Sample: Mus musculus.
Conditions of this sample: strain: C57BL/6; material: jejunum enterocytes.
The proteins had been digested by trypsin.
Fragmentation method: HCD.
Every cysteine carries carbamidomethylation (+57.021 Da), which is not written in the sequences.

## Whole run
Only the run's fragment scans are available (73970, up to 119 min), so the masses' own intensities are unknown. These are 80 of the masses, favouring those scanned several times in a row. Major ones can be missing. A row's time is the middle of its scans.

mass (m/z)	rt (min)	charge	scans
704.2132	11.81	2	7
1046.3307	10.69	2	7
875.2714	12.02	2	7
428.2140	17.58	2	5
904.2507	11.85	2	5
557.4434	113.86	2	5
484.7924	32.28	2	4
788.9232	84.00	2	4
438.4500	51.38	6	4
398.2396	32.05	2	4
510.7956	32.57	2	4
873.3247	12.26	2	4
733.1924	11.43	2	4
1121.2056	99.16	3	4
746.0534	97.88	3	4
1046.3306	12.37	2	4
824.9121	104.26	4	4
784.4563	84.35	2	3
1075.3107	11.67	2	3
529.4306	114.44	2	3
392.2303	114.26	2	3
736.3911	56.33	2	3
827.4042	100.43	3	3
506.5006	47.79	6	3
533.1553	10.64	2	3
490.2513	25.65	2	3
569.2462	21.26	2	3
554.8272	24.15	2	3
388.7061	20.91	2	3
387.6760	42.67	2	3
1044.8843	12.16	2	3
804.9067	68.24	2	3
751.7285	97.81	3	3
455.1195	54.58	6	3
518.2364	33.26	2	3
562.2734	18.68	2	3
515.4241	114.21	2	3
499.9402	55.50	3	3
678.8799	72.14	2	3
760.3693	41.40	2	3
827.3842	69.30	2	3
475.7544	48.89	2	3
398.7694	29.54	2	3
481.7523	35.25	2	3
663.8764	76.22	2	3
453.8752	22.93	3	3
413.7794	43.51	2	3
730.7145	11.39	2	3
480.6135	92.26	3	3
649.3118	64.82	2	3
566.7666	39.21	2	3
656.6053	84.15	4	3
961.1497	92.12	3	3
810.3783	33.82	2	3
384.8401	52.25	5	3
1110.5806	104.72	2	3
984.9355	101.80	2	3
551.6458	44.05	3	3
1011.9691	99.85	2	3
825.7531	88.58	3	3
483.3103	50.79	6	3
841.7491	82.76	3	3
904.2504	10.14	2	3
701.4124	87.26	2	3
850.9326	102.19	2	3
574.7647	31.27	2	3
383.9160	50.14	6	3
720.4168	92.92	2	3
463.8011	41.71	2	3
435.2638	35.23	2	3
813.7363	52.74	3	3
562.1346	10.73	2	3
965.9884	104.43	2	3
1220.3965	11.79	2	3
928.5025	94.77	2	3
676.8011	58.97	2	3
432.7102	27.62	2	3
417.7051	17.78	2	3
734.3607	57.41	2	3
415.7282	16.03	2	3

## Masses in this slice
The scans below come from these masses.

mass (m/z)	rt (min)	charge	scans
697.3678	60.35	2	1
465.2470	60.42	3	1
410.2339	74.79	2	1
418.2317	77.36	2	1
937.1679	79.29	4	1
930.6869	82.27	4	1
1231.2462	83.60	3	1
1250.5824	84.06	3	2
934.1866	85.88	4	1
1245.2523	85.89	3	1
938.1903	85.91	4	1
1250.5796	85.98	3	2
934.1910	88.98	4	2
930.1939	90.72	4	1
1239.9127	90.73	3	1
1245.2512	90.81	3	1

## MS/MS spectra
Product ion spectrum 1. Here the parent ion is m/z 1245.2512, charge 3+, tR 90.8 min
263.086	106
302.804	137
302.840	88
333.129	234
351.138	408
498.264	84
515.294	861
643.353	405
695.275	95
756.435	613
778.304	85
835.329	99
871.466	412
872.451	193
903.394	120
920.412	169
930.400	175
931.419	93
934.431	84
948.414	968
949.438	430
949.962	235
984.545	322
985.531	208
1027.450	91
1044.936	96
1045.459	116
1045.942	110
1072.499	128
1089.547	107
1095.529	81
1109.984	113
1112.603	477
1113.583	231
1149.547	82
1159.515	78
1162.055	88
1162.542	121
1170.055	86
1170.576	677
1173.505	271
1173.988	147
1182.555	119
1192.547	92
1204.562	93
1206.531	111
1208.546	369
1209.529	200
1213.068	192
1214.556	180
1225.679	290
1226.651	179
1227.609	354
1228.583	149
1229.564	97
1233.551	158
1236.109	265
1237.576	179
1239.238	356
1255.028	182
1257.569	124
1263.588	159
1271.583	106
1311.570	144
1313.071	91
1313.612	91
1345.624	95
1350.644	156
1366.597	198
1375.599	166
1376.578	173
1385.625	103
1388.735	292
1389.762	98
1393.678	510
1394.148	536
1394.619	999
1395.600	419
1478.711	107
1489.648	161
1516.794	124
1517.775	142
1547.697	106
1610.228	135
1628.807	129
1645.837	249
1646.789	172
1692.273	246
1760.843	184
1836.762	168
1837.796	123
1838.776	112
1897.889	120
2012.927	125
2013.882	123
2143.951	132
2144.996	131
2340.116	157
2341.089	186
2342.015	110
Best candidate: unidentified

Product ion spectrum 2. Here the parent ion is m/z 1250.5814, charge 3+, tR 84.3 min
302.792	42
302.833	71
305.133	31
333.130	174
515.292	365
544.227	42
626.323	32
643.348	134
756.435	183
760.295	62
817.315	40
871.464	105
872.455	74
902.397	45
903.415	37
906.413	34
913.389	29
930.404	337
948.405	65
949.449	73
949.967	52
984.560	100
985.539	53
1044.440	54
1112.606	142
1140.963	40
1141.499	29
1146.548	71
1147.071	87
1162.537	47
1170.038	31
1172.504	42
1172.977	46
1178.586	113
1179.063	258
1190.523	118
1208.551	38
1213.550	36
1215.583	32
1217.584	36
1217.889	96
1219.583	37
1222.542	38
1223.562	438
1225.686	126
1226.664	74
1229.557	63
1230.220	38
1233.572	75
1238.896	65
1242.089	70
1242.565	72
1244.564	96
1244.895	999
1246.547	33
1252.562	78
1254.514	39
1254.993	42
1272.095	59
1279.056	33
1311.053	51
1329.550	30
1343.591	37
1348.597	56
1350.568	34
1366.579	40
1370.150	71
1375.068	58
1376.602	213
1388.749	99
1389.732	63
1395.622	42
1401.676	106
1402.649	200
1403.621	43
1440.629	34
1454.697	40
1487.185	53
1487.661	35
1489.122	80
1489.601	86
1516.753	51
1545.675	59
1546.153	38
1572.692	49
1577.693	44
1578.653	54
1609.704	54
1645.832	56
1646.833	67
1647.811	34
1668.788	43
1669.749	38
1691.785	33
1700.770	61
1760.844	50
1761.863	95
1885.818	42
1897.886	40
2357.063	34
Best candidate: (+42.01)-HGNPNSEGLPYWPVM(+15.99)DHDEQYLQLDIQPSVGR, probability 0.30 or (+42.01)-HGNPNSEGLPYWPVMDH(+15.99)DEQYLQLDIQPSVGR, probability 0.05
The site of the modification is ambiguous.
Ions assigned under the best match: 1244.895 = prec-NH3^3, 515.292 = y5, 930.404 = b9-H2O, 1376.602 = b12-H2O, 756.435 = y7, 333.130 = b3-H2O, 1112.606 = y10, 643.348 = y6, 1225.686 = y11, 1190.523 = b11-H2O, 1178.586 = y20^2, 1401.676 = y23^2, 871.464 = y8, 984.560 = y9, 1388.749 = y12, 1244.564 = prec-H2O^3, 1489.122 = b25-NH3^2, 1646.833 = y14 isotope, 948.405 = b9, 760.295 = b7-H2O, 1545.675 = b26-NH3^2, 1375.068 = b23-NH3^2, 1645.832 = y14, 1609.704 = b27-NH3^2, 1044.440 = b18-NH3^2, 1311.053 = b22-NH3^2, 1572.692 = b14-H2O, 1172.977 = b20-NH3^2, 544.227 = b5-H2O, 1172.504 = b20-H2O^2, 817.315 = b8-H2O, 1254.514 = b21-NH3^2, 1208.551 = b11, 1691.785 = y29-NH3^2, 626.323 = y6-NH3, 1170.038 = y20-NH3^2

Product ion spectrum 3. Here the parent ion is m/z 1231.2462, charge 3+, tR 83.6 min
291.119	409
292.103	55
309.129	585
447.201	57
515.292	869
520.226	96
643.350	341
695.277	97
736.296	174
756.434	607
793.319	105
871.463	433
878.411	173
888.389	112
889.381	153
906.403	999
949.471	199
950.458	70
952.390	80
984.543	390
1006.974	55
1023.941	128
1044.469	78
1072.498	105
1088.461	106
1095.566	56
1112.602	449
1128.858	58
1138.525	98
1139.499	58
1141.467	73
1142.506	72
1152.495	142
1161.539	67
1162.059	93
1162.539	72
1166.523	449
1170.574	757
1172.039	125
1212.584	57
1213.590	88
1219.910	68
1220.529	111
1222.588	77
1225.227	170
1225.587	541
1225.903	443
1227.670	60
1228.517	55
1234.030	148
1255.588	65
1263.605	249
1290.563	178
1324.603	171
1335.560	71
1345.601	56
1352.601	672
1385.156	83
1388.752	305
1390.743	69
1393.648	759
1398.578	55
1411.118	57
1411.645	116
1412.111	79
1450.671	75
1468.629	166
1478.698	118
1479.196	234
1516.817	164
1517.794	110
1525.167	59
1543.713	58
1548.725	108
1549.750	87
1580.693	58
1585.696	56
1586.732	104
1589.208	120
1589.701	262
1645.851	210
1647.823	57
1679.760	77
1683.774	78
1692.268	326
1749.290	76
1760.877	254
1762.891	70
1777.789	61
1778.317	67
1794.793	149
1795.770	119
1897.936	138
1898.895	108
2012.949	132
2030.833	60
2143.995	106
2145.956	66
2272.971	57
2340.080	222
Best candidate: HGNPNSEGLPYWPVMDHDEQYLQLDIQPSVGR, probability 0.99
Ions assigned: 906.403 = b9, 515.292 = y5, 1393.648 = y23^2, 1170.574 = y20^2, 1352.601 = b12, 756.434 = y7, 309.129 = b3, 1225.587 = prec-NH3^3, 1112.602 = y10, 1166.523 = b11, 871.463 = y8, 291.119 = b3-H2O, 984.543 = y9, 643.350 = y6, 1388.752 = y12, 1589.701 = b27^2 isotope, 1760.877 = y15, 1263.605 = y21^2, 1479.196 = y25^2 isotope, 1645.851 = y14, 949.471 = y16^2, 1290.563 = b22^2, 736.296 = b7, 878.411 = a9, 1324.603 = a12, 1225.227 = prec-H2O^3, 1468.629 = b25^2, 1516.817 = y13, 889.381 = b9-NH3, 1794.793 = b16, 1234.030 = b21^2, 1152.495 = b20^2, 1897.936 = y16, 2012.949 = y17, 1023.941 = b18^2, 1589.208 = b27^2, 1478.698 = y25^2, 888.389 = b9-H2O, 1548.725 = b14, 1088.461 = b19^2, 2143.995 = y18, 1072.498 = y18^2, 793.319 = b8, 1586.732 = y27^2, 1138.525 = a11, 695.277 = internal-PVMDHD, 520.226 = b5, 1162.059 = y20-NH3^2, 1385.156 = y23-NH3^2, 1683.774 = y29-NH3^2, 1679.760 = b15, 1335.560 = b12-NH3, 1525.167 = b26^2, 1580.693 = b27-NH3^2, 1411.118 = b24^2, 447.201 = internal-PYW, 1345.601 = b23-H2O^2, 1095.566 = y10-NH3, 1006.974 = y17^2, 292.103 = b3-NH3

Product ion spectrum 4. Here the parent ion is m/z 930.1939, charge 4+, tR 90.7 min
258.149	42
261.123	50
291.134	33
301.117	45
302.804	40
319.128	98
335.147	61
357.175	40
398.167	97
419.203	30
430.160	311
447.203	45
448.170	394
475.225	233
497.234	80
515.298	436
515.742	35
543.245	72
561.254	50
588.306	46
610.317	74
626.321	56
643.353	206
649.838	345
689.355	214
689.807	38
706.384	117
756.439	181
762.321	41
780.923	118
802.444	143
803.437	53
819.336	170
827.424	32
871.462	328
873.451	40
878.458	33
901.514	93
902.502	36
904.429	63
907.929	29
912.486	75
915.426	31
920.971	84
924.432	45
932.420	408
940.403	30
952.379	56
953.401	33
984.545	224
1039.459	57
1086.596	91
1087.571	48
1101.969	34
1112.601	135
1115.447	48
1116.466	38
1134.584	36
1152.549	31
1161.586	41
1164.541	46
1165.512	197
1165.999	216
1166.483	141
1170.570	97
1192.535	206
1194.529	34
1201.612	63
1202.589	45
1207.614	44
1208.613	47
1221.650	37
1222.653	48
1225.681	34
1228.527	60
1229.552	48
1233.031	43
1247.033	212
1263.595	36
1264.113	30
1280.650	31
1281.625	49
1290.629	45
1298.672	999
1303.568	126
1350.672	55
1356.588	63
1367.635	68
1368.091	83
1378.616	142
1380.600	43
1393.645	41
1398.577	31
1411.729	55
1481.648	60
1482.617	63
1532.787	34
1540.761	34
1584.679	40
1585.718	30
Best candidate: (+26.02)-HGNPNSEGLPYWPVMDHDEQYLQLDIQPSVGR, probability 0.25
Ions assigned: 515.298 = y5, 932.420 = b9, 871.462 = y8, 984.545 = y9, 1247.033 = b21^2, 1192.535 = b11, 643.353 = y6, 1165.512 = b20^2, 756.439 = y7, 819.336 = b8, 1378.616 = b12, 1112.601 = y10, 1303.568 = b22^2, 1170.570 = y20^2, 904.429 = a9, 335.147 = b3, 1481.648 = b25^2, 626.321 = y6-NH3, 1164.541 = a11, 447.203 = internal-PYW, 258.149 = y5^2, 762.321 = b7, 1161.586 = y20-H2O^2, 1393.645 = y23^2, 357.175 = internal-QLD, 689.807 = b12^2, 1263.595 = y21^2, 1225.681 = y11

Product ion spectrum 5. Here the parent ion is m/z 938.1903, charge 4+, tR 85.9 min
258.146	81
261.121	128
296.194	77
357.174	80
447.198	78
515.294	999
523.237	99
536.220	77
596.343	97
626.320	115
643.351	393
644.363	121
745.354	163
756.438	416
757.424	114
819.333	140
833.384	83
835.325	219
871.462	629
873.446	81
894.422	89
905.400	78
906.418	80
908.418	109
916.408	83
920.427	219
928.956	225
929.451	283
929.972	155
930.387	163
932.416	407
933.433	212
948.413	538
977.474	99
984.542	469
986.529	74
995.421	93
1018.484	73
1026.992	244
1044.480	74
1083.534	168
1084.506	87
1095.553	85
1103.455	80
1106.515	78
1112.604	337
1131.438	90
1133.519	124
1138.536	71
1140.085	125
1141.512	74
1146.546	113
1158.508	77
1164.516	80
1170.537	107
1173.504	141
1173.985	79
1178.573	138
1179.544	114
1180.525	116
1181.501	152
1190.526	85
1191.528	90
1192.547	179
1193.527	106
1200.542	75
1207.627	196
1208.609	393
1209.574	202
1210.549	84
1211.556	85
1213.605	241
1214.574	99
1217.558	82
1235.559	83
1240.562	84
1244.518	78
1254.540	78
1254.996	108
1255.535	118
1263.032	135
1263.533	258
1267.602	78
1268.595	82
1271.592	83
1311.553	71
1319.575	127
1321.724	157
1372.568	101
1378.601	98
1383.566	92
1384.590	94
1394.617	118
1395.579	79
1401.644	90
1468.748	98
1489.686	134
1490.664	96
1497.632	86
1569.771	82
Best candidate: no peptide assigned

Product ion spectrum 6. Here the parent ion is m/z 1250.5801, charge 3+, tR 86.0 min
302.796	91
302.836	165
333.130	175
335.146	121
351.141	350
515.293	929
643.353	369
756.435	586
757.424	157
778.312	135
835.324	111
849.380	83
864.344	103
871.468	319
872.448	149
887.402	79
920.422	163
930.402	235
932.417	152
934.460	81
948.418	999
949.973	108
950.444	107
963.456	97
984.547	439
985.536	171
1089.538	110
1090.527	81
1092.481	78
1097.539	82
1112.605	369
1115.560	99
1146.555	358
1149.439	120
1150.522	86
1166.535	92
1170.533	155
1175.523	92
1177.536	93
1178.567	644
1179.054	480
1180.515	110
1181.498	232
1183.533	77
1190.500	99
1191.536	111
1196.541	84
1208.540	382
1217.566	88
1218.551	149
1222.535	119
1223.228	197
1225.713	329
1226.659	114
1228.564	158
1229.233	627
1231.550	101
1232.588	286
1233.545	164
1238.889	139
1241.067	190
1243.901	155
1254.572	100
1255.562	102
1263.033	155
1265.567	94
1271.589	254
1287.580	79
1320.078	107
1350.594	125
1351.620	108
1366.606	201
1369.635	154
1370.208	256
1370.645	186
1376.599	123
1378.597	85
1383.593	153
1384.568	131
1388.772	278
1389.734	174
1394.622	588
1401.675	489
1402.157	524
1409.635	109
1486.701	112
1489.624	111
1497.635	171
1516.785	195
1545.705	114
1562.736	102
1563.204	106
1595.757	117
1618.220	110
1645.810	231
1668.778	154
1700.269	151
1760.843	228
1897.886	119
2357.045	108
Best candidate: no confident match

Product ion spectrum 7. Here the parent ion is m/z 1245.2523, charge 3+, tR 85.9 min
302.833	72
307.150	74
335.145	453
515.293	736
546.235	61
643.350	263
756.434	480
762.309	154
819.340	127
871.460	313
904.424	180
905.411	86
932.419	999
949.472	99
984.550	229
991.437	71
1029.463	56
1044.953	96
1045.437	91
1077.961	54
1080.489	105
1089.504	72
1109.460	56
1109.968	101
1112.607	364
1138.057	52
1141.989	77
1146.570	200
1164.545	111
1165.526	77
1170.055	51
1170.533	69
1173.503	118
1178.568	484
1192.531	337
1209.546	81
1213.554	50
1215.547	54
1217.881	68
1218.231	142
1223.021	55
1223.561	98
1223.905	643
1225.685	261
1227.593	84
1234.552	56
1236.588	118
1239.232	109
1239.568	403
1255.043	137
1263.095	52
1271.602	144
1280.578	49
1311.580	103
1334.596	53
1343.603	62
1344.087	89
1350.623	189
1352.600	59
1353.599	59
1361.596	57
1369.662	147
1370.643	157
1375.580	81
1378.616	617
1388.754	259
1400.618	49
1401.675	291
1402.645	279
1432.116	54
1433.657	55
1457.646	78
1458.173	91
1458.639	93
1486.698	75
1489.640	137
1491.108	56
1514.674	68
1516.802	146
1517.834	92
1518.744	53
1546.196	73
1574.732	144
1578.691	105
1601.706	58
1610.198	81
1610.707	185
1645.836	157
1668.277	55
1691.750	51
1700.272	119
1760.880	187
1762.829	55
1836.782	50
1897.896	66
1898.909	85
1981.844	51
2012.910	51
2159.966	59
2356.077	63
Best candidate: not identified

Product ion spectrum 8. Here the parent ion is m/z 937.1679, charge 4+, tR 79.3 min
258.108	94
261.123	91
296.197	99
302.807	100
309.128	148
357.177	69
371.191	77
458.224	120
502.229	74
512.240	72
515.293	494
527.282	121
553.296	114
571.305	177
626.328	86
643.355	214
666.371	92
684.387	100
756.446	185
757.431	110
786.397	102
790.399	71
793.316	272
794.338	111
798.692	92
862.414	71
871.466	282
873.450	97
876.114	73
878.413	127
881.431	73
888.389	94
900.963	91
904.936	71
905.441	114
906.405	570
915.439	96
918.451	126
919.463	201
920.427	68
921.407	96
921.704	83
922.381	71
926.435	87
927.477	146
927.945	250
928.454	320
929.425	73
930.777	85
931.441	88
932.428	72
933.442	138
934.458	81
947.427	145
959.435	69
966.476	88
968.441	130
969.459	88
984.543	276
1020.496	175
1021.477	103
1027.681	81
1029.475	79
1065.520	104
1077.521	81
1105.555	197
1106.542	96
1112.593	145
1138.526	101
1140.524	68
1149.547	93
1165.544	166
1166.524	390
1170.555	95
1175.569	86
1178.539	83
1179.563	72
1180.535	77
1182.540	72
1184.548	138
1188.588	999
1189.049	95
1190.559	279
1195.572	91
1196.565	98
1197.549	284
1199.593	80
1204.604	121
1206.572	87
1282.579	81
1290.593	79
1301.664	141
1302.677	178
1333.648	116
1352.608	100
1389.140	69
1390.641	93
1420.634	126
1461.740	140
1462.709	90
Best candidate: HGNPNSEGLPYWPVM(+15.99)DHDEQYLQLDIQPSVGR with a calcium ion in place of two protons (+37.947 Da) (unlocalised), probability 0.35
Ions assigned: 906.405 = b9, 515.293 = y5, 1166.524 = b11, 1197.549 = y20^2, 871.466 = y8, 984.543 = y9, 793.316 = b8, 643.355 = y6, 756.446 = y7, 1165.544 = y20-CH4SO^2, 309.128 = b3, 947.427 = y23^3, 1112.593 = y10, 1184.548 = y30^3, 968.441 = y16^2, 878.413 = a9, 1420.634 = y23^2, 1138.526 = a11, 1352.608 = b12, 1189.049 = y20-NH3^2, 888.389 = b9-H2O, 798.692 = y20^3, 626.328 = y6-NH3, 1290.593 = y21^2, 502.229 = b10^2, 959.435 = y16-H2O^2, 357.177 = internal-QLD

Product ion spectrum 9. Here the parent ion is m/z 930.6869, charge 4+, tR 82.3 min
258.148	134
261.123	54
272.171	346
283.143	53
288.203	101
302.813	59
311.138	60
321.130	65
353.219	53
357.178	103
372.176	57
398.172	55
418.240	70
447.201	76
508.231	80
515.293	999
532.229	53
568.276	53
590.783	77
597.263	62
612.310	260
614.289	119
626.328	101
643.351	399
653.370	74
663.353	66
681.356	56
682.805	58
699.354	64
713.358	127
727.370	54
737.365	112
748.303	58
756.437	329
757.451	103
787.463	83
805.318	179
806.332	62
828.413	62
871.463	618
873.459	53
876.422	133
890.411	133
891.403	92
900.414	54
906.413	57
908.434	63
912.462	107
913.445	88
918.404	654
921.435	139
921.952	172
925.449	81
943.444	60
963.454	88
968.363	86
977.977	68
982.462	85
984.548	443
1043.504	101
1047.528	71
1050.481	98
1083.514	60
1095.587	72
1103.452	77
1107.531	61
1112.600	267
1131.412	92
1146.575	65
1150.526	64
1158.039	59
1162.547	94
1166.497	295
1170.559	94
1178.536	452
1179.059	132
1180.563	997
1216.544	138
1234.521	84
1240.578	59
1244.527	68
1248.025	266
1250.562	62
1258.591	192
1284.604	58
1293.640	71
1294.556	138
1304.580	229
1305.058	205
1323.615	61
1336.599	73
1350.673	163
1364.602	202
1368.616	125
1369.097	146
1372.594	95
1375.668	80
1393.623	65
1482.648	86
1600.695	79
Best candidate: no reliable match

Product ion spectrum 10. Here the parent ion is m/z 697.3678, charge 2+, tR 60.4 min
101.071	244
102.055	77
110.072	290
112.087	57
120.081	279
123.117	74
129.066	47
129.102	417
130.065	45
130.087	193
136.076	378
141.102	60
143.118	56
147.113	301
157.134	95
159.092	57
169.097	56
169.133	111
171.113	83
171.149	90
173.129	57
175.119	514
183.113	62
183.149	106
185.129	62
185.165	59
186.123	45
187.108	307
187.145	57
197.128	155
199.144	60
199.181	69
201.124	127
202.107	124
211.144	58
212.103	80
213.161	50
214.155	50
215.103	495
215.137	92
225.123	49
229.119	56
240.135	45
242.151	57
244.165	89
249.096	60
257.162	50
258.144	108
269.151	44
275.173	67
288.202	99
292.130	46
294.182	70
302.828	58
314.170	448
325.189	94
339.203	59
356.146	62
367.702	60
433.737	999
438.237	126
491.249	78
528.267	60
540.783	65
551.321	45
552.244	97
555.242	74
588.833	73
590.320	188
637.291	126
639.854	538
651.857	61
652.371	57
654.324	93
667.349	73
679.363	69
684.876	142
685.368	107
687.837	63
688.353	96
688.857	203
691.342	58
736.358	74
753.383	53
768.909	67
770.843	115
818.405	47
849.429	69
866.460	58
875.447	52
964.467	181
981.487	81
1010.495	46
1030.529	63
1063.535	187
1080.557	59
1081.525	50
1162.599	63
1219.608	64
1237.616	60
Best candidate: DVVVDLVCYRR, probability 0.99
Ions assigned: 433.737 = y6^2, 639.854 = y10^2, 175.119 = y1, 215.103 = b2, 314.170 = b3, 136.076 = imm Y, 187.108 = a2, 688.857 = prec-NH3^2, 590.320 = y9^2, 1063.535 = y8-NH3, 964.467 = y7-NH3, 201.124 = internal-DL-CO, 637.291 = y4-NH3, 688.353 = prec-H2O^2, 171.149 = internal-VV-CO, 981.487 = y7, 491.249 = y7^2, 736.358 = y5-NH3, 849.429 = y6-NH3, 540.783 = y8^2, 1219.608 = b10, 1162.599 = y9-NH3, 199.144 = internal-VV, 528.267 = b5, 1080.557 = y8, 185.165 = internal-LV-CO, 866.460 = y6, 112.087 = imm R-NH3, 229.119 = internal-DL, 753.383 = y5, 213.161 = internal-LV

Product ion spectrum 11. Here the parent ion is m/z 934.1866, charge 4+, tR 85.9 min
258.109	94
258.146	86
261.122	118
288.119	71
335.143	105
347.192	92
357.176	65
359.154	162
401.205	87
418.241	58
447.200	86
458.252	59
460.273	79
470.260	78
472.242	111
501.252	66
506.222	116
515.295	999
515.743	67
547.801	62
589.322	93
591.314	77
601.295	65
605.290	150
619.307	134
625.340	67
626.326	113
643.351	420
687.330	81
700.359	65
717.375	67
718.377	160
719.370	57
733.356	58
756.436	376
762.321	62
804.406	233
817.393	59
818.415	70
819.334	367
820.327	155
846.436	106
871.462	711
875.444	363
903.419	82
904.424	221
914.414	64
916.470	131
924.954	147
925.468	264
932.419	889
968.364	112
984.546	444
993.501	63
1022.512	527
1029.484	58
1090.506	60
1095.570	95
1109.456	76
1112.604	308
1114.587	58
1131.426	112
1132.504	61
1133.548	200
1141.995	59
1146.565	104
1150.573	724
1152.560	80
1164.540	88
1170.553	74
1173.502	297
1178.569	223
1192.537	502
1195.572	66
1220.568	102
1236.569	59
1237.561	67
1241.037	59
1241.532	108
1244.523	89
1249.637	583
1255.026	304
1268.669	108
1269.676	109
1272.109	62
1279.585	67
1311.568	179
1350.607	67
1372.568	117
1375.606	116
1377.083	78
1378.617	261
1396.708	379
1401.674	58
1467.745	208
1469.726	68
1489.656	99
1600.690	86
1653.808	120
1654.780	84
Best candidate: unassigned

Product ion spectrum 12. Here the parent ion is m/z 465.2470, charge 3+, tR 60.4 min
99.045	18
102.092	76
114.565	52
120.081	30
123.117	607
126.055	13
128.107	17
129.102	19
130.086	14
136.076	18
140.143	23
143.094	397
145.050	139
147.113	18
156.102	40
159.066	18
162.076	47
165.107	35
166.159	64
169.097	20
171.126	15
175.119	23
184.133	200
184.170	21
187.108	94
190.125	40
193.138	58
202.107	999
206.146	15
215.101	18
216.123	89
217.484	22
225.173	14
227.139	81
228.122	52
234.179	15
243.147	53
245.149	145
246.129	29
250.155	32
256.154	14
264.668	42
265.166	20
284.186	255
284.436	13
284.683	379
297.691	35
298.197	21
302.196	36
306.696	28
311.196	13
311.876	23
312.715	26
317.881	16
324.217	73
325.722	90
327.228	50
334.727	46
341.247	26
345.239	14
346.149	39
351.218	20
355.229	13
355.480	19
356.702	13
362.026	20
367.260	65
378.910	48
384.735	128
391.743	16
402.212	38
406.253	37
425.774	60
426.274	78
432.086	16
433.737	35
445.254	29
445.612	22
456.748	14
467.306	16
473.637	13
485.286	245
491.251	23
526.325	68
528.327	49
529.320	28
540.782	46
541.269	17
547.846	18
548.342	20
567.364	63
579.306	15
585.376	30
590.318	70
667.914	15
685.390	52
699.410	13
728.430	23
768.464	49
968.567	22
The same neutral mass as scan 10, in a different charge state and at about the same time. Shared peaks include scan 10's b2, y1, y6^2, y7^2, y8^2 and y9^2.
Best candidate: DVVVDLVCYRR, probability 0.90
Ions assigned: 187.108 = a2, 590.318 = y9^2, 540.782 = y8^2, 433.737 = y6^2, 491.251 = y7^2, 175.119 = y1, 215.101 = b2, 136.076 = imm Y

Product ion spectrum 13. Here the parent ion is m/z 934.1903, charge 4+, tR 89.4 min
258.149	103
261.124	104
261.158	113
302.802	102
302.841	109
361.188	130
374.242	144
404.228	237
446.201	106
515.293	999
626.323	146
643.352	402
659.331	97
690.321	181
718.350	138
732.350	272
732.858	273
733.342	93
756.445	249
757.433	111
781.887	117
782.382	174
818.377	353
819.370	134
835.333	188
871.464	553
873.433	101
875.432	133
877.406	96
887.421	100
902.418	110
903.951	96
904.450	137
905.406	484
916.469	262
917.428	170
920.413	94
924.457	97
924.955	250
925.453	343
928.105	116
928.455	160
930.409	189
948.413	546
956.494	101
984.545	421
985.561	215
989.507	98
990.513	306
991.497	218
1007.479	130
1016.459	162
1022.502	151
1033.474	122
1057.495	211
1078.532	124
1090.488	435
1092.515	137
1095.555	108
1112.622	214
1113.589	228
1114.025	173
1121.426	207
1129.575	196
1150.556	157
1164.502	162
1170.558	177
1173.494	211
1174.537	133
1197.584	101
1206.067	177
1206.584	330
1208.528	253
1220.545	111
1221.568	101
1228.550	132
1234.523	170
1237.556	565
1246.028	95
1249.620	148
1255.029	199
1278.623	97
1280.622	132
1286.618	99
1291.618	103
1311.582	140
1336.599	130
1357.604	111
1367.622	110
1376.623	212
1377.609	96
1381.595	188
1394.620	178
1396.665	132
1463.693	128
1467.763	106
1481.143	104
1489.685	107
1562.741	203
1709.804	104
Best candidate: no peptide assigned

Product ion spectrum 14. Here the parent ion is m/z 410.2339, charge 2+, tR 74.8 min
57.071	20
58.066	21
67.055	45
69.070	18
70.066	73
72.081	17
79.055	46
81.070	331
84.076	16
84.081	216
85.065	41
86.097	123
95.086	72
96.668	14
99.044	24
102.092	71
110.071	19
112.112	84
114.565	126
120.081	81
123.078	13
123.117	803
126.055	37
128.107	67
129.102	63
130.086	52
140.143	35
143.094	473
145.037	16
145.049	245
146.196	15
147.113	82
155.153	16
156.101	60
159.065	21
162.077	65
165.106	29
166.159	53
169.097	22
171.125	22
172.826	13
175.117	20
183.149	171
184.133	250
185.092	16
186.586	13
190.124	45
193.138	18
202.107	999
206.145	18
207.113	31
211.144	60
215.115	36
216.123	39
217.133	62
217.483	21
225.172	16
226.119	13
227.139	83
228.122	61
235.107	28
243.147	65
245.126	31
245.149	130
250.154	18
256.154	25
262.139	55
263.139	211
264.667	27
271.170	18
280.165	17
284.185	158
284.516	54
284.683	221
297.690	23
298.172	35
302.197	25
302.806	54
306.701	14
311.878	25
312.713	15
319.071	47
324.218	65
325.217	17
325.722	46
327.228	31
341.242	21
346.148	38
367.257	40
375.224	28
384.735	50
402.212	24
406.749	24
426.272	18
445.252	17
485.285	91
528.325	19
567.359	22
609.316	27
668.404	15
Best candidate: (+26.02)-IASFLDK, probability 0.40
Ions assigned: 84.081 = imm K-NH3, 183.149 = a2, 86.097 = imm L/I, 112.112 = a1, 147.113 = y1, 120.081 = imm F, 129.102 = y1-H2O, 211.144 = b2, 262.139 = y2, 130.086 = y1-NH3, 298.172 = b3, 375.224 = y3, 609.316 = y5, 445.252 = b4, 280.165 = b3-H2O

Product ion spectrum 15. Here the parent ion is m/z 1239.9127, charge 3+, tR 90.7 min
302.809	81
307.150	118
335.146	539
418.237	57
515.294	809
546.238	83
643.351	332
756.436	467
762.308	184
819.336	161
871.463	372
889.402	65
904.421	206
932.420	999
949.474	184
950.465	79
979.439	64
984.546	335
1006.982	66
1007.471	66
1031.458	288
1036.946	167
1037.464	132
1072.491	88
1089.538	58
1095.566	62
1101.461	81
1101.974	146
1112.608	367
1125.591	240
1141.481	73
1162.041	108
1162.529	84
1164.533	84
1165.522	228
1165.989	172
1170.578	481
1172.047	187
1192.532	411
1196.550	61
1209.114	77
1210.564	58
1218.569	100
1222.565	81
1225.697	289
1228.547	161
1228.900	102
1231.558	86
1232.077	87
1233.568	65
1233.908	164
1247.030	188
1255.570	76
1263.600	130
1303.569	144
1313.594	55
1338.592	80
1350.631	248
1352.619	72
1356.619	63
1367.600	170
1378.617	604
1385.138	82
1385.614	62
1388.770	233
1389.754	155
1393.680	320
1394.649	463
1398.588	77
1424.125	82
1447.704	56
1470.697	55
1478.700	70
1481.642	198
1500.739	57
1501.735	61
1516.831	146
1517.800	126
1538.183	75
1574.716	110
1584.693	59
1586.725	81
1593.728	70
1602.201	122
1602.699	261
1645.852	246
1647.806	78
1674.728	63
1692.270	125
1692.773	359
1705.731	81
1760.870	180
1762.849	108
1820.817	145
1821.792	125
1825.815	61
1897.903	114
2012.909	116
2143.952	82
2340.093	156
Best candidate: no peptide assigned

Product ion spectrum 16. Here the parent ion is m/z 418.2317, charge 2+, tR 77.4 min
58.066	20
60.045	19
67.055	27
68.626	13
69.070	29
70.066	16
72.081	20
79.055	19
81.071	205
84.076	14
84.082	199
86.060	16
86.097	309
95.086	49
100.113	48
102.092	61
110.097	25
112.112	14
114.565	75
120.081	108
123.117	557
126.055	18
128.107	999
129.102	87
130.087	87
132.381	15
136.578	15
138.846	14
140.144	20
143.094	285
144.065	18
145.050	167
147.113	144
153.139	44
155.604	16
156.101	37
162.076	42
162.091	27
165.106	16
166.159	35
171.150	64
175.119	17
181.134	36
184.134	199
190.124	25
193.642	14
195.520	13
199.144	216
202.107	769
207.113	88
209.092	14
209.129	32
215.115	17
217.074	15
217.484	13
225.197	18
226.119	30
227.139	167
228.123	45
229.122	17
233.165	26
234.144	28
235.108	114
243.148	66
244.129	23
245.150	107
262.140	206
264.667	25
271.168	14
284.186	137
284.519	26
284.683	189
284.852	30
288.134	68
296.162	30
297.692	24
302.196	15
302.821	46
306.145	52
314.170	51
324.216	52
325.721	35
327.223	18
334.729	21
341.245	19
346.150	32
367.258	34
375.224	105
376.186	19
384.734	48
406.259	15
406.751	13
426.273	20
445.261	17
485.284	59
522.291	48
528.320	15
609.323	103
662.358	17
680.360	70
Best candidate: (+42.01)-IASFLDK, probability 0.90
Ions assigned: 128.107 = a1, 86.097 = imm L/I, 199.144 = a2, 262.140 = y2, 84.082 = imm K-NH3, 227.139 = b2, 147.113 = y1, 120.081 = imm F, 375.224 = y3, 609.323 = y5, 130.087 = y1-NH3, 129.102 = y1-H2O, 680.360 = y6, 288.134 = internal-ASF-H2O, 306.145 = internal-ASF, 314.170 = b3, 522.291 = y4, 156.101 = b1, 209.129 = b2-H2O, 296.162 = b3-H2O, 244.129 = y2-H2O, 376.186 = internal-FLD, 60.045 = imm S

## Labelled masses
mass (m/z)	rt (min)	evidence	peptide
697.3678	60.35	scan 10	DVVVDLVCYRR
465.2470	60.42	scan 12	DVVVDLVCYRR
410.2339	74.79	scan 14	(+26.02)-IASFLDK (only a guess)
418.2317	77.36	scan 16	(+42.01)-IASFLDK
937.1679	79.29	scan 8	HGNPNSEGLPYWPVM(+15.99)DHDEQYLQLDIQPSVGR plus a calcium ion in place of two protons (+37.947 Da), site not determined (only a guess)
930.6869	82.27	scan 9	not assigned
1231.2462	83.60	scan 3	HGNPNSEGLPYWPVMDHDEQYLQLDIQPSVGR
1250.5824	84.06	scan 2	(+42.01)-HGNPNSEGLPYWPVM(+15.99)DHDEQYLQLDIQPSVGR (only a guess)
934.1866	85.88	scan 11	not assigned
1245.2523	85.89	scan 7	not assigned
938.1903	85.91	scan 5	not assigned
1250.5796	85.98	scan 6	not assigned
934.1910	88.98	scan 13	not assigned
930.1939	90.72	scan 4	(+26.02)-HGNPNSEGLPYWPVMDHDEQYLQLDIQPSVGR (only a guess)
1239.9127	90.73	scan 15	not assigned
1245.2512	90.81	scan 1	not assigned